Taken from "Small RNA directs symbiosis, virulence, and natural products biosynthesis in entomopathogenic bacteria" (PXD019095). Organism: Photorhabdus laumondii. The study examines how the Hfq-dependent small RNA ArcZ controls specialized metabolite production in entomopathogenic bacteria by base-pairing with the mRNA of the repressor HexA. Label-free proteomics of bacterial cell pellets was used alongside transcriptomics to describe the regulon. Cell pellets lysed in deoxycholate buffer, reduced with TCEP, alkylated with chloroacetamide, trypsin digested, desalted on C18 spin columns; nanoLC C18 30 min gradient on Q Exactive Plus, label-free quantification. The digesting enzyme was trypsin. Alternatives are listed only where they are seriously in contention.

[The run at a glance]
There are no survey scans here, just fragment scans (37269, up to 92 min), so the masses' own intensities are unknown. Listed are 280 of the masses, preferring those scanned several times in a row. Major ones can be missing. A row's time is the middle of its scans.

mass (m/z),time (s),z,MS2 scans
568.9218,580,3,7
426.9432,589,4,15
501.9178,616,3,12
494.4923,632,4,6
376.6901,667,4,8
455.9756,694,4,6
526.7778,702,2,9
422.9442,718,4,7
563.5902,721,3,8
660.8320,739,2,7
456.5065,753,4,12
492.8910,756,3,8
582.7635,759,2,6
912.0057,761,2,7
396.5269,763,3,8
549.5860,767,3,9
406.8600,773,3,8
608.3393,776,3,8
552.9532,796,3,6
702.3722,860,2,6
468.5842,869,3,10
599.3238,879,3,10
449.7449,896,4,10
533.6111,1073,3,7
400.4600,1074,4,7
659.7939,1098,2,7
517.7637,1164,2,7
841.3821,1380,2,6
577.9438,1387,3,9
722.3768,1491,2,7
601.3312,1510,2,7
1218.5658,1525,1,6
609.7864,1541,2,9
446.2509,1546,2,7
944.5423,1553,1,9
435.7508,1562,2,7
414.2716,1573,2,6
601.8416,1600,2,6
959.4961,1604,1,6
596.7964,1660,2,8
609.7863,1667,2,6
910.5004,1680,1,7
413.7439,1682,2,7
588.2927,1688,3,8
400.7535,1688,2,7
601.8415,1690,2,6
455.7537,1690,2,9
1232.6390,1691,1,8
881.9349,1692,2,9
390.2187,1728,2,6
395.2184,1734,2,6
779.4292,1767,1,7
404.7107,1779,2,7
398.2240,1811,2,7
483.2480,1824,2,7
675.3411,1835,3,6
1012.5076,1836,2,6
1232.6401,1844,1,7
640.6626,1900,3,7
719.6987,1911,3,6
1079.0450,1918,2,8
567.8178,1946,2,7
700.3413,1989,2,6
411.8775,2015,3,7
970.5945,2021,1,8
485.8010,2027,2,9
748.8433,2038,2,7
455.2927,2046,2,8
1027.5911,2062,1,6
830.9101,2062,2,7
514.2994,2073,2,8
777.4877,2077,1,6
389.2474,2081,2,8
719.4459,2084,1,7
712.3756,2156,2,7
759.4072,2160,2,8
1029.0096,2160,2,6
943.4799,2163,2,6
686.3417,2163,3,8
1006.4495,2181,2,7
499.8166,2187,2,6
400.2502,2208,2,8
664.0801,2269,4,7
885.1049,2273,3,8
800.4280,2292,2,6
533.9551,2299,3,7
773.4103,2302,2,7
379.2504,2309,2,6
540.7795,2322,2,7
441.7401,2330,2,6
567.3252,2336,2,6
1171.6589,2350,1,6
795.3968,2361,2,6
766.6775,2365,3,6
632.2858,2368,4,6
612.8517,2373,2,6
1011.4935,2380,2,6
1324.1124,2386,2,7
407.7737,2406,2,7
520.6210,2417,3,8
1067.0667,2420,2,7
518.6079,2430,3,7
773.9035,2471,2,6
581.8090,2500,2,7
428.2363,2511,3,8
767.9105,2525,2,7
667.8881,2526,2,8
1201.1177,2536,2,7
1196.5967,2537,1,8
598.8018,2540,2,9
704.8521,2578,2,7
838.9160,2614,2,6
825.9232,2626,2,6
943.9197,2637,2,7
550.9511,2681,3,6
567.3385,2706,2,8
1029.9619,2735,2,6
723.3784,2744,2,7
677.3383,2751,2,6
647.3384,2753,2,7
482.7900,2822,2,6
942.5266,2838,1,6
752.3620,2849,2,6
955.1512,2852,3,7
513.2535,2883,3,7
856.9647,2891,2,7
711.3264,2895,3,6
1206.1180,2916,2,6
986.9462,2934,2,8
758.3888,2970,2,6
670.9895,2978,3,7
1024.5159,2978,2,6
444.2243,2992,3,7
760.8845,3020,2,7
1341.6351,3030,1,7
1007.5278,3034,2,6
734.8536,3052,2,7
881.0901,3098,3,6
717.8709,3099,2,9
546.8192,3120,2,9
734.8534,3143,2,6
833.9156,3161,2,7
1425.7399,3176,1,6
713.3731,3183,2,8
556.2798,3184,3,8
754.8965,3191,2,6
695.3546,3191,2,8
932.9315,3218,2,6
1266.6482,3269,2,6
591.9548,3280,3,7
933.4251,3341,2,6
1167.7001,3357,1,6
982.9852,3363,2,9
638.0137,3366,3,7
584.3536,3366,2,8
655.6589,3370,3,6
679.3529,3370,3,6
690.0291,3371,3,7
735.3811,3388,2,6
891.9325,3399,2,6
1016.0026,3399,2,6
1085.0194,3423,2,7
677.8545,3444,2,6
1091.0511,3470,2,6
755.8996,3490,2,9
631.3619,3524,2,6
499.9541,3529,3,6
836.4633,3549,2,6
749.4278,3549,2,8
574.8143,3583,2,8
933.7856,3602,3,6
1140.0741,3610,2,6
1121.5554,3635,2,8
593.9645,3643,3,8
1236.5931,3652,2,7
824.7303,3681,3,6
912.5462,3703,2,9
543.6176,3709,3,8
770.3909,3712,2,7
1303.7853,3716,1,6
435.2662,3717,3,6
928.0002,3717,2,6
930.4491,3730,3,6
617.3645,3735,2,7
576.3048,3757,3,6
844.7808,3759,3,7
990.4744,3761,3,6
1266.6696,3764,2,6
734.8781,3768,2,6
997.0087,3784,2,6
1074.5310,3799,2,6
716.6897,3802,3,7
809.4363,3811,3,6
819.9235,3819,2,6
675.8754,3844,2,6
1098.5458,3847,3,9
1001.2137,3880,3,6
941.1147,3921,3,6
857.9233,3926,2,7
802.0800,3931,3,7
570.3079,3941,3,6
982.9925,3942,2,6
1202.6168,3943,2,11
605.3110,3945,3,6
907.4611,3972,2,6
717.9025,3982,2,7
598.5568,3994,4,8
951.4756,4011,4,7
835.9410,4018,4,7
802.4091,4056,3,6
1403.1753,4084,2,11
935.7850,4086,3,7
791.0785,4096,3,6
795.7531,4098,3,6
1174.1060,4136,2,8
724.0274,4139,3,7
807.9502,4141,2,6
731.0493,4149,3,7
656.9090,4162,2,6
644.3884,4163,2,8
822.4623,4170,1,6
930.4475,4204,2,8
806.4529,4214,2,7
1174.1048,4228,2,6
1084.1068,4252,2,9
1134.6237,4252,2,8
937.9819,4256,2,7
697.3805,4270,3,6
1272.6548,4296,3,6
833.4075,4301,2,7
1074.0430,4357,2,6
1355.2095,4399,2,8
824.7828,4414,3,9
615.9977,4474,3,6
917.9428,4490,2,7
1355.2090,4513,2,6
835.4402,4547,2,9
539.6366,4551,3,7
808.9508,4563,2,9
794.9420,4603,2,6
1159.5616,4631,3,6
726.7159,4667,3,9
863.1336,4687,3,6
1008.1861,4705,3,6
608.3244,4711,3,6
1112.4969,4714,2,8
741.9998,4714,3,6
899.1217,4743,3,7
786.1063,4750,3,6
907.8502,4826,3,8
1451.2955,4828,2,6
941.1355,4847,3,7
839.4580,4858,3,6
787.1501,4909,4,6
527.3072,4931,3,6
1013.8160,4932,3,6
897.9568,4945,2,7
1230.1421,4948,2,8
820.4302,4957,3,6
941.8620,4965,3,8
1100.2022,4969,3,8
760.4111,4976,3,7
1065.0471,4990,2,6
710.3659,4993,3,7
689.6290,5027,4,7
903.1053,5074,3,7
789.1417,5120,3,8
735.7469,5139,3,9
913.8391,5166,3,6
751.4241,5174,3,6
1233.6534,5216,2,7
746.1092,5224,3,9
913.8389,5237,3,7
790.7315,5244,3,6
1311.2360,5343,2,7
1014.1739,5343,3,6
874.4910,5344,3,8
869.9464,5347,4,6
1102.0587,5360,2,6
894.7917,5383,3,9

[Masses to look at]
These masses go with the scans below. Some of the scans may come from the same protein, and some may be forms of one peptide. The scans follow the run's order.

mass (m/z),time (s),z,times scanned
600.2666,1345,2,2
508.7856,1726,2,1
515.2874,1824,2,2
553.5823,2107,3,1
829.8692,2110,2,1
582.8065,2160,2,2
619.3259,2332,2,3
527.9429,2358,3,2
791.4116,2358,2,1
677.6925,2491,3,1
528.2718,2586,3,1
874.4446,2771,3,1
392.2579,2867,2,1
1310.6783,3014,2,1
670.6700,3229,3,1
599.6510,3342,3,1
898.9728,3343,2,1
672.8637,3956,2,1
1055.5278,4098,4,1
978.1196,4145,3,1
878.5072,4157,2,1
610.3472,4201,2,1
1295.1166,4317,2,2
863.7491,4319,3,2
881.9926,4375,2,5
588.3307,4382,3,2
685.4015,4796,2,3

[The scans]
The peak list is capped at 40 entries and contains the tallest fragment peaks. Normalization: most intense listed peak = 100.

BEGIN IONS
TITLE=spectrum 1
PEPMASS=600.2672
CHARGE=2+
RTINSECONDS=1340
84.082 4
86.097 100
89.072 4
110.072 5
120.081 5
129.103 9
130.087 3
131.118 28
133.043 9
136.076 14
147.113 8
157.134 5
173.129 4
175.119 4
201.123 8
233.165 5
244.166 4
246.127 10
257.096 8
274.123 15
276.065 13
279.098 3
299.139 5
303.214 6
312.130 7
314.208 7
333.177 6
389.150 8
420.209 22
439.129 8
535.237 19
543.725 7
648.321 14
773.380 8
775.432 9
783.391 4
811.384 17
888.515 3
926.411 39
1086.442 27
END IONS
Peptide matches: {"IC(cam)DYIDSGEK": 0.99}
From: methylmalonate-semialdehyde dehydrogenase (CoA acylating) (plu1806, Q7N5X3)
Assignments:
y1 +K 147.113
y3 +GE 333.177
y4 +S 420.209
y5 +D 535.237
y6 +I 648.321
y7 +Y 811.384
y8 +D 926.411
y9 +C(cam) 1086.442
y9^2 543.725
b2 +IC(cam) 274.123
b3 +D 389.150
y1-H2O 129.103
y1-NH3 130.087
a2 246.127
internal C(cam)D 276.065
internal DY 279.098
internal C(cam)DY 439.129
immonium K-NH3 84.082
immonium L/I 86.097
immonium C(cam) 133.043
immonium Y 136.076

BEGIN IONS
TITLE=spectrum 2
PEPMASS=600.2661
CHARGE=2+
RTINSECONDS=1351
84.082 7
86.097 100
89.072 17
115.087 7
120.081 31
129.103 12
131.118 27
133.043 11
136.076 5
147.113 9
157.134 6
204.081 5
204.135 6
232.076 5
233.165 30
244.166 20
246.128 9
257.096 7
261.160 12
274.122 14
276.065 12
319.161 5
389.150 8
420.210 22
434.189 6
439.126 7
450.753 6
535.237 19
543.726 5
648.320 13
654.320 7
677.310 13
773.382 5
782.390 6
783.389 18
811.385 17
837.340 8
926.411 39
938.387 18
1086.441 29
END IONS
The same precursor as scan 1 and at about the same time. Recurring here: scan 1's y1, y4, y5, y6, y7, y8, y9 and y9^2.
Peptide matches: {"IC(cam)DYIDSGEK": 0.99}
From: methylmalonate-semialdehyde dehydrogenase (CoA acylating) (plu1806, Q7N5X3)
Assignments:
y1 +K 147.113
y4 +SGE 420.210
y5 +D 535.237
y6 +I 648.320
y7 +Y 811.385
y8 +D 926.411
y9 +C(cam) 1086.441
y9^2 543.726
b2 +IC(cam) 274.122
b3 +D 389.150
y1-H2O 129.103
a2 246.128
internal C(cam)D 276.065
internal C(cam)DY 439.126
immonium K-NH3 84.082
immonium L/I 86.097
immonium C(cam) 133.043
immonium Y 136.076

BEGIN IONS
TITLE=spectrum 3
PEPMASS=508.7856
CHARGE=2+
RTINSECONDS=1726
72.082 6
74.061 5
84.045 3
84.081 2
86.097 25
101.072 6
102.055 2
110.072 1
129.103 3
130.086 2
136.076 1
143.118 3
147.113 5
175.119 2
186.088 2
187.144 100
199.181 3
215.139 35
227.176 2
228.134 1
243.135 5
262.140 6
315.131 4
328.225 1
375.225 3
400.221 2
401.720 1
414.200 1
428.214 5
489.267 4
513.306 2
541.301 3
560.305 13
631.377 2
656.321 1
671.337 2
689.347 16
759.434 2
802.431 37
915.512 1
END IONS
Peptide matches: {"TLLEANIDK": 0.99}
From: methylmalonate-semialdehyde dehydrogenase (CoA acylating) (plu1806, Q7N5X3)
Assignments:
y1 +K 147.113
y2 +D 262.140
y3 +I 375.225
y4 +N 489.267
y5 +A 560.305
y6 +E 689.347
y7 +L 802.431
y7^2 401.720
y8 +L 915.512
b2 +TL 215.139
b3 +L 328.225
y1-H2O 129.103
y1-NH3 130.086
y6-H2O 671.337
a1 74.061
a2 187.144
internal AN 186.088
internal LL-CO 199.181
internal LL 227.176
internal NI 228.134
internal LE 243.135
internal EAN 315.131
internal ANID 414.200
internal LEAN 428.214
immonium E-H2O 84.045
immonium K-NH3 84.081
immonium L/I 86.097
immonium E 102.055

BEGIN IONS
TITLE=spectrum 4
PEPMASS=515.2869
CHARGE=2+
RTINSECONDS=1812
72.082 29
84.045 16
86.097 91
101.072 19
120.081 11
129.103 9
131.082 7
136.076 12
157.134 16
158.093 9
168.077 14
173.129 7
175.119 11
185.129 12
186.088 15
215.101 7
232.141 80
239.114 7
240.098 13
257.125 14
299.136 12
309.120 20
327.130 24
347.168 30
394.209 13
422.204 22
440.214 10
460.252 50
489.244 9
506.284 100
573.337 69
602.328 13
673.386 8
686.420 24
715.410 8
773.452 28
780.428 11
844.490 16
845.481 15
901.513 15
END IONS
Peptide matches: {"QGASLLIDGR": 0.99}
From: methylmalonate-semialdehyde dehydrogenase (CoA acylating) (plu1806, Q7N5X3)
Assignments:
y1 +R 175.119
y2 +G 232.141
y3 +D 347.168
y4 +I 460.252
y5 +L 573.337
y6 +L 686.420
y7 +S 773.452
y8 +A 844.490
y9 +G 901.513
b2 +QG 186.088
b3 +A 257.125
b2-H2O 168.077
b3-H2O 239.114
b3-NH3 240.098
b4-NH3 327.130
b5-NH3 440.214
b8-H2O 780.428
a1 101.072
a2 158.093
prec-H2O^2 506.284
immonium Q-NH3 84.045
immonium L/I 86.097
y8+i 845.481

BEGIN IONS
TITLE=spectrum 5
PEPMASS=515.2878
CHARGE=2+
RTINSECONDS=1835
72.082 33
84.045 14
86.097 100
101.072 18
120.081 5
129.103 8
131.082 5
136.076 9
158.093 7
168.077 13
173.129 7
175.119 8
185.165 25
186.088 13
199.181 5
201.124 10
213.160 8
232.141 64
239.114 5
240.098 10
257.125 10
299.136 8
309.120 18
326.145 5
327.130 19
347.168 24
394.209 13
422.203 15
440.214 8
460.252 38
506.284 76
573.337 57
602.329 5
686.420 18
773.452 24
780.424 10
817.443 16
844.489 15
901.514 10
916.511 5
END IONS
Same precursor as scan 4 and at about the same time. Recurring here: scan 4's y2, y3, y4, y5, y6, y7, y8 and y9.
Peptide matches: {"QGASLLIDGR": 0.99}
From: methylmalonate-semialdehyde dehydrogenase (CoA acylating) (plu1806, Q7N5X3)
Assignments:
y1 +R 175.119
y2 +G 232.141
y3 +D 347.168
y4 +I 460.252
y5 +L 573.337
y6 +L 686.420
y7 +S 773.452
y8 +A 844.489
y9 +G 901.514
b2 +QG 186.088
b3 +A 257.125
b2-H2O 168.077
b3-H2O 239.114
b3-NH3 240.098
b4-H2O 326.145
b4-NH3 327.130
b5-NH3 440.214
b8-H2O 780.424
a1 101.072
a2 158.093
prec-H2O^2 506.284
internal SL-CO 173.129
internal SL 201.124
immonium Q-NH3 84.045
immonium L/I 86.097

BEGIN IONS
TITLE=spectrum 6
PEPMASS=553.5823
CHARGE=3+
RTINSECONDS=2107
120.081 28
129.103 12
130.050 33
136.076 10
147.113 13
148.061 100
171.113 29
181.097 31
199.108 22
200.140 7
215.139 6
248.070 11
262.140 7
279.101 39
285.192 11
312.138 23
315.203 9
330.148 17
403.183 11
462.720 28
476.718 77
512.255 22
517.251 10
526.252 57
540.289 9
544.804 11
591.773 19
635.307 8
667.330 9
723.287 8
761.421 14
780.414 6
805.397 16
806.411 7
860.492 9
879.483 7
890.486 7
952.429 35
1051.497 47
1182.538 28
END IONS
Peptide matches: {"LEHHSSNFVMPTME": 0.99}
From: methylmalonate-semialdehyde dehydrogenase (CoA acylating) (plu1806, Q7N5X3)
Assignments:
y1 +E 148.061
y2 +M 279.101
b4 517.251
b7^2 +SSN 403.183
b8 +F 952.429
b8^2 476.718
b9 +V 1051.497
b9^2 526.252
b10 +M 1182.538
b10^2 591.773
y1-H2O 130.050
a2 215.139
internal PT-CO 171.113
internal PT-H2O 181.097
internal PT 199.108
internal MPT-H2O 312.138
internal MPT 330.148
immonium F 120.081

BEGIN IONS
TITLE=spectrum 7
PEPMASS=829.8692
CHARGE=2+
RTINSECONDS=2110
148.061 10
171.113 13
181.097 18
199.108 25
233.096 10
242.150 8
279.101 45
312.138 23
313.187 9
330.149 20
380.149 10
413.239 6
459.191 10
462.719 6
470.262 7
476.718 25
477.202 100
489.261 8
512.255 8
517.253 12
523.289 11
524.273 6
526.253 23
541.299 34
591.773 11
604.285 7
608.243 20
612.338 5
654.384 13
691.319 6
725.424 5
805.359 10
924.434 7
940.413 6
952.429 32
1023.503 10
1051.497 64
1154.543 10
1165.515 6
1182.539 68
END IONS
The same neutral mass as scan 6, at another charge and at about the same time. Recurring here: that scan's b8, b8^2, b9, b9^2, b10, b10^2, y1 and y2.
Peptide matches: {"LEHHSSNFVMPTME": 0.99}
From: methylmalonate-semialdehyde dehydrogenase (CoA acylating) (plu1806, Q7N5X3)
Assignments:
y1 +E 148.061
y2 +M 279.101
y3 +T 380.149
y4 +P 477.202
y5 +M 608.243
b4 517.253
b5 +S 604.285
b6 +S 691.319
b7 +N 805.359
b8 +F 952.429
b8^2 476.718
b9 +V 1051.497
b9^2 526.253
b10 +M 1182.539
b10^2 591.773
y4-H2O 459.191
b10-NH3 1165.515
a4 489.261
a8 924.434
a9 1023.503
a10 1154.543
internal PT-CO 171.113
internal PT-H2O 181.097
internal PT 199.108
internal TM 233.096
internal MPT-H2O 312.138
internal MPT 330.149

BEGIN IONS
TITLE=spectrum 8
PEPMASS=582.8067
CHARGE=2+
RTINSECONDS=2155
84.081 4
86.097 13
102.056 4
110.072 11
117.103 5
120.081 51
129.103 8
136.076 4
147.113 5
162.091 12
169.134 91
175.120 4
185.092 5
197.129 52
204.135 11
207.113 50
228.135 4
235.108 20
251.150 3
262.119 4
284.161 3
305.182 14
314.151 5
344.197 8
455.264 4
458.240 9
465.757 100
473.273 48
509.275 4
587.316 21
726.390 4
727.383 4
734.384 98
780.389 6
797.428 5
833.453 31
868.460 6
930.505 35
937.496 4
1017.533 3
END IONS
Peptide matches: {"FSPVFNPATGK": 0.99}
From: methylmalonate-semialdehyde dehydrogenase (CoA acylating) (plu1806, Q7N5X3)
Assignments:
y1 +K 147.113
y2 +G 204.135
y3 +T 305.182
y5 +PA 473.273
y6 +N 587.316
y7 +F 734.384
y8 +V 833.453
y9 +P 930.505
y9^2 465.757
y10 +S 1017.533
y10^2 509.275
b2 +FS 235.108
y1-H2O 129.103
y5-H2O 455.264
y5-H2O^2 228.135
b3-H2O 314.151
a2 207.113
internal PV-CO 169.134
internal SP 185.092
internal PV 197.129
internal FN 262.119
internal SPV 284.161
internal PVF 344.197
internal PVFN 458.240
immonium K-NH3 84.081
immonium F 120.081

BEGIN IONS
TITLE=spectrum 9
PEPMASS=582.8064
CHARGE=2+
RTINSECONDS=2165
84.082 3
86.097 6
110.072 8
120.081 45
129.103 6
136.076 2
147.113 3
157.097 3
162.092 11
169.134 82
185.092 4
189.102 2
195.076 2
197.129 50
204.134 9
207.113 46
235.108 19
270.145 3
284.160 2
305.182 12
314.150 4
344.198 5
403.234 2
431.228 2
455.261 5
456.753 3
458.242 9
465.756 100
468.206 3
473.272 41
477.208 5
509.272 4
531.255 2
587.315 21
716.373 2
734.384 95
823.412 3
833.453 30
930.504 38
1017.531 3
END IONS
The same precursor as scan 8 and at about the same time. Shared peaks include scan 8's y5, y6, y7, y8, y9, y9^2, y10 and y10^2.
Peptide matches: {"FSPVFNPATGK": 0.99}
From: methylmalonate-semialdehyde dehydrogenase (CoA acylating) (plu1806, Q7N5X3)
Assignments:
y1 +K 147.113
y2 +G 204.134
y3 +T 305.182
y5 +PA 473.272
y6 +N 587.315
y7 +F 734.384
y8 +V 833.453
y9 +P 930.504
y9^2 465.756
y10 +S 1017.531
y10^2 509.272
b2 +FS 235.108
b4 +PV 431.228
y1-H2O 129.103
y5-H2O 455.261
y7-H2O 716.373
y9-H2O^2 456.753
b3-H2O 314.150
a2 207.113
a4 403.234
internal SP-CO 157.097
internal PV-CO 169.134
internal SP 185.092
internal PV 197.129
internal PAT 270.145
internal SPV 284.160
internal PVF 344.198
internal PVFN 458.242
immonium K-NH3 84.082
immonium F 120.081

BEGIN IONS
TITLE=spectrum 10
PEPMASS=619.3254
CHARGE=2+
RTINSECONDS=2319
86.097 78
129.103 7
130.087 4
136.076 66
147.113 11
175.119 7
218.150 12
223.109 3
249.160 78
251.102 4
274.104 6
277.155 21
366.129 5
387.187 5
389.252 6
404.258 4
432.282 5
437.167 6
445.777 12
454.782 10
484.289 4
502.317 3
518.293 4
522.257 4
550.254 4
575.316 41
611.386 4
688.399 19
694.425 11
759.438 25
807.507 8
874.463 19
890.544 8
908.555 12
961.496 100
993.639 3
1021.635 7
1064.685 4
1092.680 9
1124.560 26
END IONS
Peptide matches: {"IYSDAIGELTR": 0.99}
From: methylmalonate-semialdehyde dehydrogenase (CoA acylating) (plu1806, Q7N5X3)
Assignments:
y1 +R 175.119
y3 +LT 389.252
y4 +E 518.293
y5 +G 575.316
y6 +I 688.399
y7 +A 759.438
y8 +D 874.463
y9 +S 961.496
y10 +Y 1124.560
b2 +IY 277.155
b5 +SDA 550.254
a2 249.160
a5 522.257
internal YS-CO 223.109
internal YS 251.102
internal SDA 274.104
internal YSD 366.129
internal SDAI 387.187
internal YSDA 437.167
immonium L/I 86.097
immonium Y 136.076
Likely interfering peptide: RVVEPLITLAK (2+), giving y1 147.113, y2 218.150, y4 432.282, b4 484.289, b6 694.425, b7 807.507, b8 908.555, b9 1021.635, b10 1092.680

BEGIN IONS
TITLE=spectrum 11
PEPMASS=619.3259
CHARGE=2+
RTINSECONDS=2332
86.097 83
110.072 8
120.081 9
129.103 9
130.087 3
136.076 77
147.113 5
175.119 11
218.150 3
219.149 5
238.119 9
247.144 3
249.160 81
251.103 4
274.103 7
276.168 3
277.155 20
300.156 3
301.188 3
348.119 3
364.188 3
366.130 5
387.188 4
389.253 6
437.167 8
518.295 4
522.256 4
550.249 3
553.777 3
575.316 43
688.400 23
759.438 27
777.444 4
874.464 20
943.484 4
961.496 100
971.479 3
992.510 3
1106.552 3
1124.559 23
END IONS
The same precursor as scan 10 and at about the same time. Shared peaks include scan 10's y3, y4, y5, y6, y7, y8, y9 and y10.
Peptide matches: {"IYSDAIGELTR": 0.99}
From: methylmalonate-semialdehyde dehydrogenase (CoA acylating) (plu1806, Q7N5X3)
Assignments:
y1 +R 175.119
y2 +T 276.168
y3 +L 389.253
y4 +E 518.295
y5 +G 575.316
y6 +I 688.400
y7 +A 759.438
y8 +D 874.464
y9 +S 961.496
y10 +Y 1124.559
b2 +IY 277.155
b3 +S 364.188
b5 +DA 550.249
y9-H2O 943.484
y10-H2O 1106.552
y10-H2O^2 553.777
a2 249.160
a5 522.256
internal YS 251.103
internal SDA 274.103
internal DAI 300.156
internal YSD-H2O 348.119
internal YSD 366.130
internal SDAI 387.188
internal YSDA 437.167
immonium L/I 86.097
immonium Y 136.076

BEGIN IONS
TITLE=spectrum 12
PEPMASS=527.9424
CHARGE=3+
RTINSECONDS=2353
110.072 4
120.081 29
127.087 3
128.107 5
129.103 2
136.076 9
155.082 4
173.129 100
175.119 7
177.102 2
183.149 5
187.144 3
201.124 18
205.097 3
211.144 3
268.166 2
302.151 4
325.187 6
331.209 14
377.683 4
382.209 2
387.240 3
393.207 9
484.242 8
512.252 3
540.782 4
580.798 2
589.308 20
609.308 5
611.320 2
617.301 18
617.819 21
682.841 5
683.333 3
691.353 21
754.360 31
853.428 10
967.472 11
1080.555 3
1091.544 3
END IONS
Peptide matches: {"SIFGPLNVHGNDGVR": 0.99}
From: methylmalonate-semialdehyde dehydrogenase (CoA acylating) (plu1806, Q7N5X3)
Assignments:
y1 +R 175.119
y3 +GV 331.209
y6 +GND 617.301
y7 +H 754.360
y7^2 377.683
y8 +V 853.428
y9 +N 967.472
y9^2 484.242
y10 +L 1080.555
y10^2 540.782
y11^2 +P 589.308
y12^2 +G 617.819
y13^2 +F 691.353
b2 +SI 201.124
y11-NH3^2 580.798
y12-NH3^2 609.308
y13-NH3^2 682.841
a2 173.129
internal GP-CO 127.087
internal GP 155.082
internal FG-CO 177.102
internal PL-CO 183.149
internal FG 205.097
internal PL 211.144
internal GPL 268.166
internal FGP 302.151
internal PLN 325.187
internal GPLN 382.209
immonium H 110.072
immonium F 120.081
y13-NH3^2+i 683.333

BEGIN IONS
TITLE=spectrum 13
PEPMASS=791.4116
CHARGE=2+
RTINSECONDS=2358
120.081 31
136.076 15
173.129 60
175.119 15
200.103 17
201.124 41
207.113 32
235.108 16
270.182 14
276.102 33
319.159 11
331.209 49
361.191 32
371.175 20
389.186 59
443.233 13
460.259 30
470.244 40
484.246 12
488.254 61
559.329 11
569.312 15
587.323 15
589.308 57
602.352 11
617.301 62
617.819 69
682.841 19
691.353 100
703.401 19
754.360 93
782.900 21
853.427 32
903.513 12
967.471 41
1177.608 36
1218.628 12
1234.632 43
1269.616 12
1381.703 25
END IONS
Same neutral mass as scan 12, in a different charge state and at about the same time. Recurring here: that scan's y3, y6, y7, y8, y9, y11^2, y12^2 and y13^2.
Peptide matches: {"SIFGPLNVHGNDGVR": 0.99}
From: methylmalonate-semialdehyde dehydrogenase (CoA acylating) (plu1806, Q7N5X3)
Assignments:
y1 +R 175.119
y3 +GV 331.209
y6 +GND 617.301
y7 +H 754.360
y8 +V 853.427
y9 +N 967.471
y11 +PL 1177.608
y11^2 589.308
y12 +G 1234.632
y12^2 617.819
y13 +F 1381.703
y13^2 691.353
b2 +SI 201.124
y13-NH3^2 682.841
a2 173.129
prec-NH3^2 782.900
immonium F 120.081

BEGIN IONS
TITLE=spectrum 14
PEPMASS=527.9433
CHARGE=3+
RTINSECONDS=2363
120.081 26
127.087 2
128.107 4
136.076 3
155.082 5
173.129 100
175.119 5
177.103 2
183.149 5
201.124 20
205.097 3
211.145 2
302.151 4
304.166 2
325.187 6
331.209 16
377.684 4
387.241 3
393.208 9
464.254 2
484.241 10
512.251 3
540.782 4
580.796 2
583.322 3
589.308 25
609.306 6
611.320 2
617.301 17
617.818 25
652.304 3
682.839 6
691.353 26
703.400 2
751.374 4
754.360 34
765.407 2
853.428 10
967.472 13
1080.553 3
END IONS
The same neutral mass as scan 13, in a different charge state and at about the same time. Recurring here: scan 13's y3, y6, y7, y8, y9, y11^2, y12^2 and y13^2.
Peptide matches: {"SIFGPLNVHGNDGVR": 0.99}
From: methylmalonate-semialdehyde dehydrogenase (CoA acylating) (plu1806, Q7N5X3)
Assignments:
y1 +R 175.119
y3 +GV 331.209
y6 +GND 617.301
y7 +H 754.360
y7^2 377.684
y8 +V 853.428
y9 +N 967.472
y9^2 484.241
y10 +L 1080.553
y10^2 540.782
y11^2 +P 589.308
y12^2 +G 617.818
y13^2 +F 691.353
b2 +SI 201.124
y11-NH3^2 580.796
y12-NH3^2 609.306
y13-NH3^2 682.839
a2 173.129
internal GP-CO 127.087
internal GP 155.082
internal FG-CO 177.103
internal PL-CO 183.149
internal FG 205.097
internal PL 211.145
internal FGP 302.151
internal PLN 325.187
immonium F 120.081

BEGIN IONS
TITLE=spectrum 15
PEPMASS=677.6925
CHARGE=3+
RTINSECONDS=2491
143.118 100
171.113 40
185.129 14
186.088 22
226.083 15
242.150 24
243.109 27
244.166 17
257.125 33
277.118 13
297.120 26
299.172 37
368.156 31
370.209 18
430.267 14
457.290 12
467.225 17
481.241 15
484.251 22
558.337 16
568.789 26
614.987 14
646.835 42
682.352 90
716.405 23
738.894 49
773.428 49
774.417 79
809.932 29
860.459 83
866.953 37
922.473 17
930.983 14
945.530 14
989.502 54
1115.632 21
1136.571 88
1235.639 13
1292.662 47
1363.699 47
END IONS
Peptide matches: {"GLQNAAIAGVFESGGTTGRPK": 0.99}
From: AMP-binding protein (GPY51_21130, A0A6L9JPI7)
Assignments:
y2 +PK 244.166
y4 +GR 457.290
y5 +T 558.337
y7 +GT 716.405
y8 +G 773.428
y9 +S 860.459
y10 +E 989.502
y11 +F 1136.571
y11^2 568.789
y12 +V 1235.639
y13 +G 1292.662
y13^2 646.835
y14 +A 1363.699
y14^2 682.352
y15^2 +I 738.894
y16^2 +A 774.417
y17^2 +A 809.932
y18^2 +N 866.953
y19^2 +Q 930.983
b2 +GL 171.113
b3 +Q 299.172
b5 +NA 484.251
y19-NH3^2 922.473
b5-NH3 467.225
a2 143.118
internal AI 185.129
internal NA 186.088
internal LQ 242.150
internal QN 243.109
internal NAA 257.125
internal FE 277.118
internal NAAI 370.209

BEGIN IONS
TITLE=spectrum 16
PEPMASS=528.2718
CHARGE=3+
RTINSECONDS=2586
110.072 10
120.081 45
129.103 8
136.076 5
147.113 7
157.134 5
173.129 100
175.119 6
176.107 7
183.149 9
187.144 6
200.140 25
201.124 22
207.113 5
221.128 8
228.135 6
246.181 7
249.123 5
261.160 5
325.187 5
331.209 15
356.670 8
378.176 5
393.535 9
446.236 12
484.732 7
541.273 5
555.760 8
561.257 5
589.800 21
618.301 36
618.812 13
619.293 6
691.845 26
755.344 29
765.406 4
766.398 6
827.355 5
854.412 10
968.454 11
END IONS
Compared with scan 13, this peptide measures about 0.98 Da heavier. Recurring here: scan 13's b2, y1 and y3. Shifted by that mass, divided by the ion's charge: scan 13's y7 to 755.344, y8 to 854.412, y9 to 968.454, y11^2 to 589.800, y13^2 to 691.845.
Peptide matches: {"SIFGPLNVHGN(deam)DGVR": 0.99}
From: methylmalonate-semialdehyde dehydrogenase (CoA acylating) (plu1806, Q7N5X3)
Assignments:
y1 +R 175.119
y3 +GV 331.209
y4 +D 446.236
y7 +HGN(deam) 755.344
y7^2 378.176
y8 +V 854.412
y9 +N 968.454
y9^2 484.732
y10^2 +L 541.273
y11^2 +P 589.800
y13^2 +FG 691.845
b2 +SI 201.124
a2 173.129
internal LN-CO 200.140
internal LN 228.135
internal IF 261.160
internal PLN 325.187
immonium H 110.072
immonium F 120.081

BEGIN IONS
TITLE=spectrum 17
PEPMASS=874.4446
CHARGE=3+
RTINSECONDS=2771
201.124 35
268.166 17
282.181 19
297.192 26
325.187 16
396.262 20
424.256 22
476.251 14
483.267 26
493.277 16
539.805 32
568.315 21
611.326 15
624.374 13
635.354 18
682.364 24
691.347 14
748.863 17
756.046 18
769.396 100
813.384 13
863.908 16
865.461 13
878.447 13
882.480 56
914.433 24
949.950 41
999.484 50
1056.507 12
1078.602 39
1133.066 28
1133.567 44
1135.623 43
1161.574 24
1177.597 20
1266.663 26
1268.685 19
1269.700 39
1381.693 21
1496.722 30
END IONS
Peptide matches: {"ISVGPGIVATTEN(deam)DMGPVISAQHQAK": 0.99}
From: methylmalonate-semialdehyde dehydrogenase (CoA acylating) (plu1806, Q7N5X3)
Assignments:
y4 483.267
y5 +Q 611.326
y6 +A 682.364
y7 +S 769.396
y8 +I 882.480
y10 +PV 1078.602
y10^2 539.805
y11 +G 1135.623
y11^2 568.315
y12 +M 1266.663
y13 +D 1381.693
y13^2 691.347
y14 +N(deam) 1496.722
y14^2 748.863
y15^2 +E 813.384
y16^2 +T 863.908
y17^2 +T 914.433
y18^2 +A 949.950
y19^2 +V 999.484
y22^2 +PGI 1133.066
y23^2 +G 1161.574
b2 +IS 201.124
b7 624.374
y8-NH3 865.461
b3-H2O 282.181
b6-H2O 493.277
internal PGI 268.166
internal GPGI 325.187
y22^2+i 1133.567

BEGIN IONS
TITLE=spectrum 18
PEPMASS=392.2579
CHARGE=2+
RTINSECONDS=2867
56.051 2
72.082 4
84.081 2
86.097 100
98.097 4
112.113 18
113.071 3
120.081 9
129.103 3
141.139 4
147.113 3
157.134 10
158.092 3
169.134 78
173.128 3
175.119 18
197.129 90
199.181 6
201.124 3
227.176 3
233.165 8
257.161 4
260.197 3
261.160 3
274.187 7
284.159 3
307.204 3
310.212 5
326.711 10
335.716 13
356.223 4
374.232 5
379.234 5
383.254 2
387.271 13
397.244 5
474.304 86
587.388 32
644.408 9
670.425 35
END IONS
Peptide matches: {"PVLSIVR": 0.99}
From: methylmalonate-semialdehyde dehydrogenase (CoA acylating) (plu1806, Q7N5X3)
Assignments:
y1 +R 175.119
y2 +V 274.187
y3 +I 387.271
y4 +S 474.304
y5 +L 587.388
b2 +PV 197.129
b3 +L 310.212
b4 +S 397.244
y1-NH3 158.092
y2-NH3 257.161
b4-H2O 379.234
a2 169.134
prec-H2O^2 383.254
internal LS-CO 173.128
internal LS 201.124
immonium V 72.082
immonium L/I 86.097

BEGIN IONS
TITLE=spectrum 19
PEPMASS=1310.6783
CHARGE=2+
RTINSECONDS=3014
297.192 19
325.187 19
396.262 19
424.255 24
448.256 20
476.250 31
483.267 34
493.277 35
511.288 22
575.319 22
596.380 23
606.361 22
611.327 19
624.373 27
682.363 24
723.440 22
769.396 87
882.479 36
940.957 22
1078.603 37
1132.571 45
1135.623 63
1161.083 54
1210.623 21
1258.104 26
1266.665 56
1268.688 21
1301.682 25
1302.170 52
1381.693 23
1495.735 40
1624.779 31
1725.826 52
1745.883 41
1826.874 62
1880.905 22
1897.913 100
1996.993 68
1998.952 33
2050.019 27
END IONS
Relative to scan 17, this peptide measures about 0.97 Da lighter. Shared peaks include that scan's y5, y6, y7, y8, y10, y11, y12 and y13. Moved by the same mass, divided by the ion's charge: that scan's y14 to 1495.735, y22^2 to 1132.571, y23^2 to 1161.083.
Peptide matches: {"ISVGPGIVATTENDMGPVISAQHQAK": 0.99}
From: methylmalonate-semialdehyde dehydrogenase (CoA acylating) (plu1806, Q7N5X3)
Assignments:
y4 483.267
y5 +Q 611.327
y6 +A 682.363
y7 +S 769.396
y8 +I 882.479
y10 +PV 1078.603
y11 +G 1135.623
y12 +M 1266.665
y13 +D 1381.693
y14 +N 1495.735
y15 +E 1624.779
y16 +T 1725.826
y17 +T 1826.874
y18 +A 1897.913
y19 +V 1996.993
y22^2 +PGI 1132.571
y23^2 +G 1161.083
y24^2 +V 1210.623
b6 511.288
b7 +I 624.373
b8 +V 723.440
b6-H2O 493.277
b7-H2O 606.361
a7 596.380
prec-H2O^2 1301.682
prec-NH3^2 1302.170
internal GPGI 325.187

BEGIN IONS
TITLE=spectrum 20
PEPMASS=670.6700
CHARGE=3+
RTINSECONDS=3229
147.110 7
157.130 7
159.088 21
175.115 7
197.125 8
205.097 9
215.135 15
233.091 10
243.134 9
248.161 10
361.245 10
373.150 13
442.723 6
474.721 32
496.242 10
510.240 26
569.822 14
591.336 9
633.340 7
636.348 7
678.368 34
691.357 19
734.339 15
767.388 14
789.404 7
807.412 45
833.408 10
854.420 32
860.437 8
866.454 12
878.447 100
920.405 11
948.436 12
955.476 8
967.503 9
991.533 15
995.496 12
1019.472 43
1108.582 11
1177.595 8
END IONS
Peptide matches: no reliable match

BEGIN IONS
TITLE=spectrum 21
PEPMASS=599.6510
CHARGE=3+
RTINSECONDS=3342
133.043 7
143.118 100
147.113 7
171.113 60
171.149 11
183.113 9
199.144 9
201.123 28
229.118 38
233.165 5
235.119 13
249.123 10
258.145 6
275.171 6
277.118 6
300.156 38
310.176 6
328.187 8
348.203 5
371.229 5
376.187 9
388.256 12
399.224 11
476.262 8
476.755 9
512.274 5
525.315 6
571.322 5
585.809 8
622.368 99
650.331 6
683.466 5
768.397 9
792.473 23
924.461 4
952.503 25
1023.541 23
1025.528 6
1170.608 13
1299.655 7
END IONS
Peptide matches: {"GLEVVEFAC(cam)GIPHLQK": 0.99}
From: methylmalonate-semialdehyde dehydrogenase (CoA acylating) (plu1806, Q7N5X3)
Assignments:
y1 +K 147.113
y2 +Q 275.171
y3 +L 388.256
y4 +H 525.315
y5 +P 622.368
y7 +GI 792.473
y8 +C(cam) 952.503
y8^2 476.755
y9 +A 1023.541
y9^2 512.274
y10 +F 1170.608
y10^2 585.809
y11 +E 1299.655
y11^2 650.331
b2 +GL 171.113
b3 +E 300.156
b4 +V 399.224
y2-NH3 258.145
y3-NH3 371.229
a2 143.118
internal VV-CO 171.149
internal VV 199.144
internal EV-CO 201.123
internal EV 229.118
internal PH 235.119
internal EF-CO 249.123
internal EF 277.118
internal EVV-H2O 310.176
internal EVV 328.187
internal IPH 348.203
internal VEF 376.187
internal PHLQ 476.262
immonium C(cam) 133.043

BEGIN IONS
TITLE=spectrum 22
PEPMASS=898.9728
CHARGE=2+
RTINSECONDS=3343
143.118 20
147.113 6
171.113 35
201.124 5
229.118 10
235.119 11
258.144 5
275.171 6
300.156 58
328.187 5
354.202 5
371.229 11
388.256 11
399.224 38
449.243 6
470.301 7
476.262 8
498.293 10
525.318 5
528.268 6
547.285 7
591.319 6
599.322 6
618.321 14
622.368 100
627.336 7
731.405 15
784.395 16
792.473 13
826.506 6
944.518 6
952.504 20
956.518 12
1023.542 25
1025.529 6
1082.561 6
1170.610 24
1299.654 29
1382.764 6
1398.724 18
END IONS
Same neutral mass as scan 21, in a different charge state and at about the same time. Shared peaks include that scan's y3, y4, y5, y7, y8, y9, y10 and y11.
Peptide matches: {"GLEVVEFAC(cam)GIPHLQK": 0.99}
From: methylmalonate-semialdehyde dehydrogenase (CoA acylating) (plu1806, Q7N5X3)
Assignments:
y1 +K 147.113
y2 +Q 275.171
y3 +L 388.256
y4 +H 525.318
y5 +P 622.368
y7 +GI 792.473
y8 +C(cam) 952.504
y9 +A 1023.542
y10 +F 1170.610
y11 +E 1299.654
y12 +V 1398.724
b2 +GL 171.113
b3 +E 300.156
b4 +V 399.224
b5 +V 498.293
b6 +E 627.336
y2-NH3 258.144
y3-NH3 371.229
a2 143.118
a5 470.301
internal EV-CO 201.124
internal EV 229.118
internal PH 235.119
internal EVV 328.187
internal PHLQ 476.262

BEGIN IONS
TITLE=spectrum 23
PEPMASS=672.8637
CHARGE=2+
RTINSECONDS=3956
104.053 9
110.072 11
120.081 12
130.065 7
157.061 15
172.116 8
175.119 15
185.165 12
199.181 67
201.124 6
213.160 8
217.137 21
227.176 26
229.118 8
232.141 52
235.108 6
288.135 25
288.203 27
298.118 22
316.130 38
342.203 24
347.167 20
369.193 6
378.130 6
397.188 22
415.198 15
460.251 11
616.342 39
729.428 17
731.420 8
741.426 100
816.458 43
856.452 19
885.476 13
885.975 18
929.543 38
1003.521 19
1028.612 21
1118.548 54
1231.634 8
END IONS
Peptide matches: {"ILDFDPLQDIR": 0.99}
From: AMP-binding protein (GPY51_21130, A0A6L9JPI7)
Assignments:
y1 +R 175.119
y2 +I 288.203
y6 741.426
y7 +D 856.452
y8 +F 1003.521
y9 +D 1118.548
y10 +L 1231.634
b2 +IL 227.176
b3 +D 342.203
a2 199.181
internal LD-CO 201.124
internal LD 229.118
internal DFD 378.130
immonium F 120.081

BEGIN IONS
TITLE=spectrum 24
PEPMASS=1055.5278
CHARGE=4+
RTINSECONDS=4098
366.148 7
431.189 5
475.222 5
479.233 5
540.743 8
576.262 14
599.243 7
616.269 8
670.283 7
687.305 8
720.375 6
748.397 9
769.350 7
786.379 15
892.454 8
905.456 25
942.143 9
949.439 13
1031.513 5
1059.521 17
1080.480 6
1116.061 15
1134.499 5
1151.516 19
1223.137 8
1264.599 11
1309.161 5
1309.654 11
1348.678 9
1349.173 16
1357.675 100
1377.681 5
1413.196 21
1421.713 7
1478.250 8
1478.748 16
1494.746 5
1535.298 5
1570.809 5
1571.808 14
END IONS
Peptide matches: unassigned

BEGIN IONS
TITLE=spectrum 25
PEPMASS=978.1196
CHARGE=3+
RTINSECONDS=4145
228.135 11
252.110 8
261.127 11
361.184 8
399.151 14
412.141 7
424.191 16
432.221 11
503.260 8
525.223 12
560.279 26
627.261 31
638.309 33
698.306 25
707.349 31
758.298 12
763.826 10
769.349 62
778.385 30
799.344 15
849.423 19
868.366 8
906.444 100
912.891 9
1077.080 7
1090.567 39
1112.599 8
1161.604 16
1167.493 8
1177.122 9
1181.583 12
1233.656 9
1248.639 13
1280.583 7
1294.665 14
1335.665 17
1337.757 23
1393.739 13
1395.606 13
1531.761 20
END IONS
Peptide matches: {"NHC(cam)ILMPDADLDMASSAIAGAAFGAAGER": 0.99}
From: methylmalonate-semialdehyde dehydrogenase (CoA acylating) (plu1806, Q7N5X3)
Assignments:
y3 +GER 361.184
y4 +A 432.221
y5 +A 503.260
y6 +G 560.279
y7 +F 707.349
y8 +A 778.385
y9 +A 849.423
y10 +G 906.444
y12 +IA 1090.567
y13 +A 1161.604
y14 +S 1248.639
y15 +S 1335.665
b2 +NH 252.110
b3 +C(cam) 412.141
b4 +I 525.223
b5 +L 638.309
b6 +M 769.349
b10 1167.493
b11 +L 1280.583
b12 +D 1395.606
b12^2 698.306
b13^2 +M 763.826
b14^2 +A 799.344
b17-H2O^2 912.891
internal PDAD 399.151
internal PDADLD 627.261

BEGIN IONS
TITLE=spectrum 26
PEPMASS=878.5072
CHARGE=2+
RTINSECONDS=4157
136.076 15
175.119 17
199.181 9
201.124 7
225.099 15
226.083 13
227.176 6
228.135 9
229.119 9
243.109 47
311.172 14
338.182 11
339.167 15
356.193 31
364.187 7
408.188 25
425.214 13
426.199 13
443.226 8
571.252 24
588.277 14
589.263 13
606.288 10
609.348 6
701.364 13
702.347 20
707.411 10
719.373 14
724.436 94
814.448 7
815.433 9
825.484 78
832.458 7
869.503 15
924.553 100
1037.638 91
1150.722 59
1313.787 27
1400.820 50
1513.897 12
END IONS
Peptide matches: {"QNISYLIVTPPLLER": 0.99}
From: AMP-binding protein (GPY51_21130, A0A6L9JPI7)
Assignments:
y1 +R 175.119
y6 724.436
y7 +T 825.484
y8 +V 924.553
y9 +I 1037.638
y10 +L 1150.722
y11 +Y 1313.787
y12 +S 1400.820
y13 +I 1513.897
b2 +QN 243.109
b3 +I 356.193
b4 +S 443.226
b5 +Y 606.288
b6 +L 719.373
b7 +I 832.458
y6-NH3 707.411
b2-H2O 225.099
b2-NH3 226.083
b3-H2O 338.182
b3-NH3 339.167
b4-H2O 425.214
b4-NH3 426.199
b5-H2O 588.277
b5-NH3 589.263
b6-H2O 701.364
b6-NH3 702.347
b7-NH3 815.433
prec-H2O^2 869.503
internal LI-CO 199.181
internal IS 201.124
internal LI 227.176
internal NI 228.135
internal ISY 364.187
immonium Y 136.076

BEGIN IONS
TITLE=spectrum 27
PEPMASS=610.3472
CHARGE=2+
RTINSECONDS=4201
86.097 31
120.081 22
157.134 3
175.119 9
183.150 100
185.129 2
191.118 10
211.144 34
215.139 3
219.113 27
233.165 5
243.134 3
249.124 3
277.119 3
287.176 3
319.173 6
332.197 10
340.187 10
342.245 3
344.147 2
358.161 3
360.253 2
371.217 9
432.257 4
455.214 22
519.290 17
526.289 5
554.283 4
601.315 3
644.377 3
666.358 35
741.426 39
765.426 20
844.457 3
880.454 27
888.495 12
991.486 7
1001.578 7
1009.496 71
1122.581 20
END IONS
Peptide matches: {"FALFPNILER": 0.99}
From: AMP-binding protein (GPY51_21130, A0A6L9JPI7)
Assignments:
y1 +R 175.119
y5 644.377
y6 +P 741.426
y6^2 371.217
y7 +F 888.495
y8 +L 1001.578
b2 +FA 219.113
b3 +L 332.197
a2 191.118
immonium L/I 86.097
immonium F 120.081

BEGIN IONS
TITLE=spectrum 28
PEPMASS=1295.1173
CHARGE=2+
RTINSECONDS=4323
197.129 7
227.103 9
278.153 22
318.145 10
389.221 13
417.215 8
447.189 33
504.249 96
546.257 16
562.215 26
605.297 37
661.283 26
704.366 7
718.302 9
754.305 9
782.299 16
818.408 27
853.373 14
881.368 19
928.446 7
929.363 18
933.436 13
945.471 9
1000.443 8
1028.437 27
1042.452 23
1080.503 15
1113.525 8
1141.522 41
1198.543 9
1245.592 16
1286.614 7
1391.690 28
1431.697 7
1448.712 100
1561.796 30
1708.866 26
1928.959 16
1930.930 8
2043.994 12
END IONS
Peptide matches: {"VPGYEN(deam)GYFIGPTLFDNVTPEMK": 0.99}
From: methylmalonate-semialdehyde dehydrogenase (CoA acylating) (plu1806, Q7N5X3)
Assignments:
y2 +MK 278.153
y4 +PE 504.249
y5 +T 605.297
y6 +V 704.366
y7 +N 818.408
y8 +D 933.436
y9 +F 1080.503
y12 +PTL 1391.690
y13 +G 1448.712
y14 +I 1561.796
y15 +F 1708.866
y17 +GY 1928.959
y22^2 1245.592
b2 +VP 197.129
b4 +GY 417.215
b5 +E 546.257
b6 +N(deam) 661.283
b7 +G 718.302
b8 +Y 881.368
b9 +F 1028.437
b10 +I 1141.522
b11 +G 1198.543
y13-NH3 1431.697
a4 389.221
a8 853.373
a9 1000.443
a10 1113.525
prec-NH3^2 1286.614
internal PE 227.103
internal PGY 318.145
internal PGYE 447.189
internal PGYEN(deam) 562.215

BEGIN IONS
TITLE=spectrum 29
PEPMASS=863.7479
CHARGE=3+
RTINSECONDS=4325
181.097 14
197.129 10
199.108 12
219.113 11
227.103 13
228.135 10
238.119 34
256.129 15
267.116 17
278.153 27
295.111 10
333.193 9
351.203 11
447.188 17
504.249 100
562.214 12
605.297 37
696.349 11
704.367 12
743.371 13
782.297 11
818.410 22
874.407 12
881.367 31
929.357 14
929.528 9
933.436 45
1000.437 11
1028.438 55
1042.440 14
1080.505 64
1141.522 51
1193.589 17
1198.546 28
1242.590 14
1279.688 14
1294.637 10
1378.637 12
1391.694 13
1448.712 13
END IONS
The same neutral mass as scan 28, at another charge and at about the same time. Recurring here: that scan's y4, y5, y6, y7, y8, y9, y12 and y13.
Peptide matches: {"VPGYEN(deam)GYFIGPTLFDNVTPEMK": 0.90}
From: methylmalonate-semialdehyde dehydrogenase (CoA acylating) (plu1806, Q7N5X3)
Assignments:
y2 +MK 278.153
y4 +PE 504.249
y5 +T 605.297
y6 +V 704.367
y7 +N 818.410
y8 +D 933.436
y9 +F 1080.505
y10 +L 1193.589
y11 +T 1294.637
y12 +P 1391.694
y12^2 696.349
y13 +G 1448.712
b2 +VP 197.129
b8 881.367
b9 +F 1028.438
b10 +I 1141.522
b11 +G 1198.546
b13-H2O 1378.637
a9 1000.437
internal PT-H2O 181.097
internal PT 199.108
internal PE 227.103
internal GPT-H2O 238.119
internal GPT 256.129
internal PGYE 447.188
internal PGYEN(deam) 562.214

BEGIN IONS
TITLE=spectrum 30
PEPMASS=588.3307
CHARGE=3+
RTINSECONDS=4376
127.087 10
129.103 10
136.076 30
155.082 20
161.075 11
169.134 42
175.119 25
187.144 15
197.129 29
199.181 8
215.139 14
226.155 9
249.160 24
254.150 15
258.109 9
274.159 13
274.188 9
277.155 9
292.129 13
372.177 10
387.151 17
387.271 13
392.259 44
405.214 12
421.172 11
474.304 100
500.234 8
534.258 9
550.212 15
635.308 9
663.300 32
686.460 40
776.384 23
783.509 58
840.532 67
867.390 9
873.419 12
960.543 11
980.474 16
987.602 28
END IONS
Against scan 18, this peptide measures about 979.47 Da heavier. Recurring here: scan 18's y1, y2, y3 and y4.
Peptide matches: {"IYQEEIFGPVLSIVR": 0.99}
From: methylmalonate-semialdehyde dehydrogenase (CoA acylating) (plu1806, Q7N5X3)
Assignments:
y1 +R 175.119
y2 +V 274.188
y3 +I 387.271
y4 +S 474.304
y6 +VL 686.460
y7 +P 783.509
y7^2 392.259
y8 +G 840.532
y9 +F 987.602
b2 +IY 277.155
b3 +Q 405.214
b4 +E 534.258
b5 +E 663.300
b6 +I 776.384
b8 +FG 980.474
a2 249.160
a5 635.308
internal GP-CO 127.087
internal GP 155.082
internal PV-CO 169.134
internal PV 197.129
internal GPV 254.150
internal QE 258.109
internal YQ 292.129
internal EEI 372.177
internal QEE 387.151
internal YQE 421.172
internal QEEI 500.234
internal YQEE 550.212
immonium Y 136.076

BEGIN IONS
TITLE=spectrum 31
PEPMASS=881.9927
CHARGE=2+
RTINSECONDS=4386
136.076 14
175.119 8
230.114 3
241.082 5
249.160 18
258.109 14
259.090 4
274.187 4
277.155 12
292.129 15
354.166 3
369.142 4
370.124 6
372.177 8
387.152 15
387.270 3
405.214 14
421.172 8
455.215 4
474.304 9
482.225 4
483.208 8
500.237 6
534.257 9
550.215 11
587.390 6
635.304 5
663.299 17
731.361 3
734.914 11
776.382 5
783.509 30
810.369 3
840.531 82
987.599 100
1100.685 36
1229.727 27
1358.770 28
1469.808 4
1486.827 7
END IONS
The same neutral mass as scan 30, at another charge and at about the same time. The peaks in common include that scan's b6, y1, y2, y3, y4, y7, y8 and y9.
Peptide matches: {"IYQEEIFGPVLSIVR": 0.99}
From: methylmalonate-semialdehyde dehydrogenase (CoA acylating) (plu1806, Q7N5X3)
Assignments:
y1 +R 175.119
y2 +V 274.187
y3 +I 387.270
y4 +S 474.304
y5 +L 587.390
y7 +PV 783.509
y8 +G 840.531
y9 +F 987.599
y10 +I 1100.685
y11 +E 1229.727
y12 +E 1358.770
y13 +Q 1486.827
b2 +IY 277.155
b3 +Q 405.214
b4 +E 534.257
b5 +E 663.299
b6 +I 776.382
y13-NH3 1469.808
y13-H2O^2 734.914
a2 249.160
a5 635.304
internal QE-CO 230.114
internal EE-H2O 241.082
internal QE 258.109
internal EE 259.090
internal YQ 292.129
internal EEI-H2O 354.166
internal QEE-H2O 369.142
internal EEI 372.177
internal QEE 387.152
internal YQE 421.172
internal QEEI 500.237
internal YQEE 550.215
immonium Y 136.076

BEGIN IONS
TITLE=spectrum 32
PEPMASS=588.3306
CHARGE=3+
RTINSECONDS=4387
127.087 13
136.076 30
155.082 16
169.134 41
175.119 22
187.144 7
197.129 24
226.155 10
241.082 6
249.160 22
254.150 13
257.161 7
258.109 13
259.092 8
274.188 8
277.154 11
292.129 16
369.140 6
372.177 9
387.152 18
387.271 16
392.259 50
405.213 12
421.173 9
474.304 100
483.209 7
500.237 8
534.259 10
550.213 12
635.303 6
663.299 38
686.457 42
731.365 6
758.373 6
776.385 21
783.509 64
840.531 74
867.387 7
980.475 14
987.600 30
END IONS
Same precursor as scan 30 and at about the same time. The peaks in common include scan 30's y2, y3, y4, y6, y7, y7^2, y8 and y9.
Peptide matches: {"IYQEEIFGPVLSIVR": 0.99}
From: methylmalonate-semialdehyde dehydrogenase (CoA acylating) (plu1806, Q7N5X3)
Assignments:
y1 +R 175.119
y2 +V 274.188
y3 +I 387.271
y4 +S 474.304
y6 +VL 686.457
y7 +P 783.509
y7^2 392.259
y8 +G 840.531
y9 +F 987.600
b2 +IY 277.154
b3 +Q 405.213
b4 +E 534.259
b5 +E 663.299
b6 +I 776.385
b8 +FG 980.475
y2-NH3 257.161
b6-H2O 758.373
a2 249.160
a5 635.303
internal GP-CO 127.087
internal GP 155.082
internal PV-CO 169.134
internal PV 197.129
internal EE-H2O 241.082
internal GPV 254.150
internal QE 258.109
internal EE 259.092
internal YQ 292.129
internal QEE-H2O 369.140
internal EEI 372.177
internal QEE 387.152
internal YQE 421.173
internal QEEI 500.237
internal YQEE 550.213
immonium Y 136.076

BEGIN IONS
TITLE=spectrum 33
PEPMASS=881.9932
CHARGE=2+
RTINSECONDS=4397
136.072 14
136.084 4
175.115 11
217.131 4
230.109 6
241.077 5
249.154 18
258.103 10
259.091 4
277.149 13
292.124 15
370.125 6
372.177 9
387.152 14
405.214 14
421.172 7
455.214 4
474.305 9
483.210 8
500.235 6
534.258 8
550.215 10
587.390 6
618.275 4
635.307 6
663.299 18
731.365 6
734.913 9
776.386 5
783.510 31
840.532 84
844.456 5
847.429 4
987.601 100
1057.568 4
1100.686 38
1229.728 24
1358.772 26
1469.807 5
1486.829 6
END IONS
The same precursor as scan 31 and at about the same time. The peaks in common include scan 31's y5, y7, y8, y9, y10, y11, y12 and y13.
Peptide matches: {"IYQEEIFGPVLSIVR": 0.99}
From: methylmalonate-semialdehyde dehydrogenase (CoA acylating) (plu1806, Q7N5X3)
Assignments:
y4 474.305
y5 +L 587.390
y7 +PV 783.510
y8 +G 840.532
y9 +F 987.601
y10 +I 1100.686
y11 +E 1229.728
y12 +E 1358.772
y13 +Q 1486.829
b3 +IYQ 405.214
b4 +E 534.258
b5 +E 663.299
b6 +I 776.386
y13-NH3 1469.807
y13-H2O^2 734.913
a5 635.307
internal EE 259.091
internal EEI 372.177
internal QEE 387.152
internal YQE 421.172
internal QEEI 500.235
internal YQEE 550.215

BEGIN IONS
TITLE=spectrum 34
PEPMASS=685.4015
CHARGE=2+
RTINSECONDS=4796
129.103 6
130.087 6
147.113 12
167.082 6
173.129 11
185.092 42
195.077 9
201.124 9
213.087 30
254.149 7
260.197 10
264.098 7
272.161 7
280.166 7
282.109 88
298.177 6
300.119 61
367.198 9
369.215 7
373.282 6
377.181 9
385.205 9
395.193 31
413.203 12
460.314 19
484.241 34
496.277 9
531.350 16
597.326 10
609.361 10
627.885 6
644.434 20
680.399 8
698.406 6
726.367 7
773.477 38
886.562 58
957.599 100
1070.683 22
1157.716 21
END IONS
Peptide matches: {"DPSLALELASLLK": 0.99}
From: methylmalonate-semialdehyde dehydrogenase (CoA acylating) (plu1806, Q7N5X3)
Assignments:
y1 +K 147.113
y2 +L 260.197
y3 +L 373.282
y4 +S 460.314
y5 +A 531.350
y6 +L 644.434
y7 +E 773.477
y8 +L 886.562
y9 +A 957.599
y10 +L 1070.683
y11 +S 1157.716
y12^2 +P 627.885
b2 +DP 213.087
b3 +S 300.119
b4 +L 413.203
b5 +A 484.241
b6 +L 597.326
b7 +E 726.367
y1-H2O 129.103
y1-NH3 130.087
b2-H2O 195.077
b3-H2O 282.109
b4-H2O 395.193
a2 185.092
a4 385.205
internal SL-CO 173.129
internal SL 201.124
internal SLA-H2O 254.149
internal SLA 272.161
internal PSL-H2O 280.166
internal PSL 298.177
internal PSLA 369.215

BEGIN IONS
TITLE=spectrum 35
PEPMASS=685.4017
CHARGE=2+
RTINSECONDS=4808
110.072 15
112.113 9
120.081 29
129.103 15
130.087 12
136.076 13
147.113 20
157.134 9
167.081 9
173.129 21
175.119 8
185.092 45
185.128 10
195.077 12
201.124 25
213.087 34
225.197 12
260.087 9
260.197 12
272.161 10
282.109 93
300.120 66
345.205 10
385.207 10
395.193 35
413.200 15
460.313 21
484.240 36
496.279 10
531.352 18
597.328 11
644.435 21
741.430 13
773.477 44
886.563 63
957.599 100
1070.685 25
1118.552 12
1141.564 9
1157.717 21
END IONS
Same precursor as scan 34 and at about the same time. Shared peaks include that scan's y4, y5, y6, y7, y8, y9, y10 and y11.
Peptide matches: {"DPSLALELASLLK": 0.99}
From: methylmalonate-semialdehyde dehydrogenase (CoA acylating) (plu1806, Q7N5X3)
Assignments:
y1 +K 147.113
y2 +L 260.197
y4 +SL 460.313
y5 +A 531.352
y6 +L 644.435
y7 +E 773.477
y8 +L 886.563
y9 +A 957.599
y10 +L 1070.685
y11 +S 1157.717
b2 +DP 213.087
b3 +S 300.120
b4 +L 413.200
b5 +A 484.240
b6 +L 597.328
y1-H2O 129.103
y1-NH3 130.087
b2-H2O 195.077
b3-H2O 282.109
b4-H2O 395.193
a2 185.092
a4 385.207
internal LA-CO 157.134
internal SL-CO 173.129
internal LA 185.128
internal SL 201.124
internal SLA 272.161

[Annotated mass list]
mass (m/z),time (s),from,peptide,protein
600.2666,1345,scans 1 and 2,IC(cam)DYIDSGEK,methylmalonate-semialdehyde dehydrogenase (CoA acylating) (Q7N5X3)
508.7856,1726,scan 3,TLLEANIDK,methylmalonate-semialdehyde dehydrogenase (CoA acylating) (Q7N5X3)
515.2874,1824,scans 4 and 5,QGASLLIDGR,methylmalonate-semialdehyde dehydrogenase (CoA acylating) (Q7N5X3)
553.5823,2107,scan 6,LEHHSSNFVMPTME,methylmalonate-semialdehyde dehydrogenase (CoA acylating) (Q7N5X3)
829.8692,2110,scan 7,LEHHSSNFVMPTME,methylmalonate-semialdehyde dehydrogenase (CoA acylating) (Q7N5X3)
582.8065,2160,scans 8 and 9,FSPVFNPATGK,methylmalonate-semialdehyde dehydrogenase (CoA acylating) (Q7N5X3)
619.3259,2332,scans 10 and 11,IYSDAIGELTR,methylmalonate-semialdehyde dehydrogenase (CoA acylating) (Q7N5X3)
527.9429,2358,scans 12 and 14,SIFGPLNVHGNDGVR,methylmalonate-semialdehyde dehydrogenase (CoA acylating) (Q7N5X3)
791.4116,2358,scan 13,SIFGPLNVHGNDGVR,methylmalonate-semialdehyde dehydrogenase (CoA acylating) (Q7N5X3)
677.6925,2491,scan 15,GLQNAAIAGVFESGGTTGRPK,AMP-binding protein (A0A6L9JPI7)
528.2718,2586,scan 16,SIFGPLNVHGN(deam)DGVR,methylmalonate-semialdehyde dehydrogenase (CoA acylating) (Q7N5X3)
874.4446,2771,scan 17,ISVGPGIVATTEN(deam)DMGPVISAQHQAK,methylmalonate-semialdehyde dehydrogenase (CoA acylating) (Q7N5X3)
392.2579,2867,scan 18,PVLSIVR,methylmalonate-semialdehyde dehydrogenase (CoA acylating) (Q7N5X3)
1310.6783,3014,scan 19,ISVGPGIVATTENDMGPVISAQHQAK,methylmalonate-semialdehyde dehydrogenase (CoA acylating) (Q7N5X3)
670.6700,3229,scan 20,unknown,-
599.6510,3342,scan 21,GLEVVEFAC(cam)GIPHLQK,methylmalonate-semialdehyde dehydrogenase (CoA acylating) (Q7N5X3)
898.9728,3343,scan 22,GLEVVEFAC(cam)GIPHLQK,methylmalonate-semialdehyde dehydrogenase (CoA acylating) (Q7N5X3)
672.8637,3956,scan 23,ILDFDPLQDIR,AMP-binding protein (A0A6L9JPI7)
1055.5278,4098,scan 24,unknown,-
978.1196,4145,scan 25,NHC(cam)ILMPDADLDMASSAIAGAAFGAAGER,methylmalonate-semialdehyde dehydrogenase (CoA acylating) (Q7N5X3)
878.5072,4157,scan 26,QNISYLIVTPPLLER,AMP-binding protein (A0A6L9JPI7)
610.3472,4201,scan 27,FALFPNILER,AMP-binding protein (A0A6L9JPI7)
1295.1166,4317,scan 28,VPGYEN(deam)GYFIGPTLFDNVTPEMK,methylmalonate-semialdehyde dehydrogenase (CoA acylating) (Q7N5X3)
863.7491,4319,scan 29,VPGYEN(deam)GYFIGPTLFDNVTPEMK,methylmalonate-semialdehyde dehydrogenase (CoA acylating) (Q7N5X3)
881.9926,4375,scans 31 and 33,IYQEEIFGPVLSIVR,methylmalonate-semialdehyde dehydrogenase (CoA acylating) (Q7N5X3)
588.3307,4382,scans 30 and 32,IYQEEIFGPVLSIVR,methylmalonate-semialdehyde dehydrogenase (CoA acylating) (Q7N5X3)
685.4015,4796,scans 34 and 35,DPSLALELASLLK,methylmalonate-semialdehyde dehydrogenase (CoA acylating) (Q7N5X3)

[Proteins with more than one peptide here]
- Scans 1, 2, 3, 4, 5, 6, 7, 8, 9, 10, 11, 12, 13, 14, 16, 17, 18, 19, 21, 22, 25, 28, 29, 30, 31, 32, 33, 34 and 35: 14 peptides of methylmalonate-semialdehyde dehydrogenase (CoA acylating) (plu1806, Q7N5X3). These scans cover residues 20-30, 74-82, 94-120, 178-190, 252-280, 309-354, 358-395, 458-472 and 490-503 of its 503 residues.
- Scans 15, 23, 26 and 27: 4 peptides of AMP-binding protein (GPY51_21130, A0A6L9JPI7). These scans cover residues 34-44, 71-91, 188-202 and 308-317 of its 353 residues.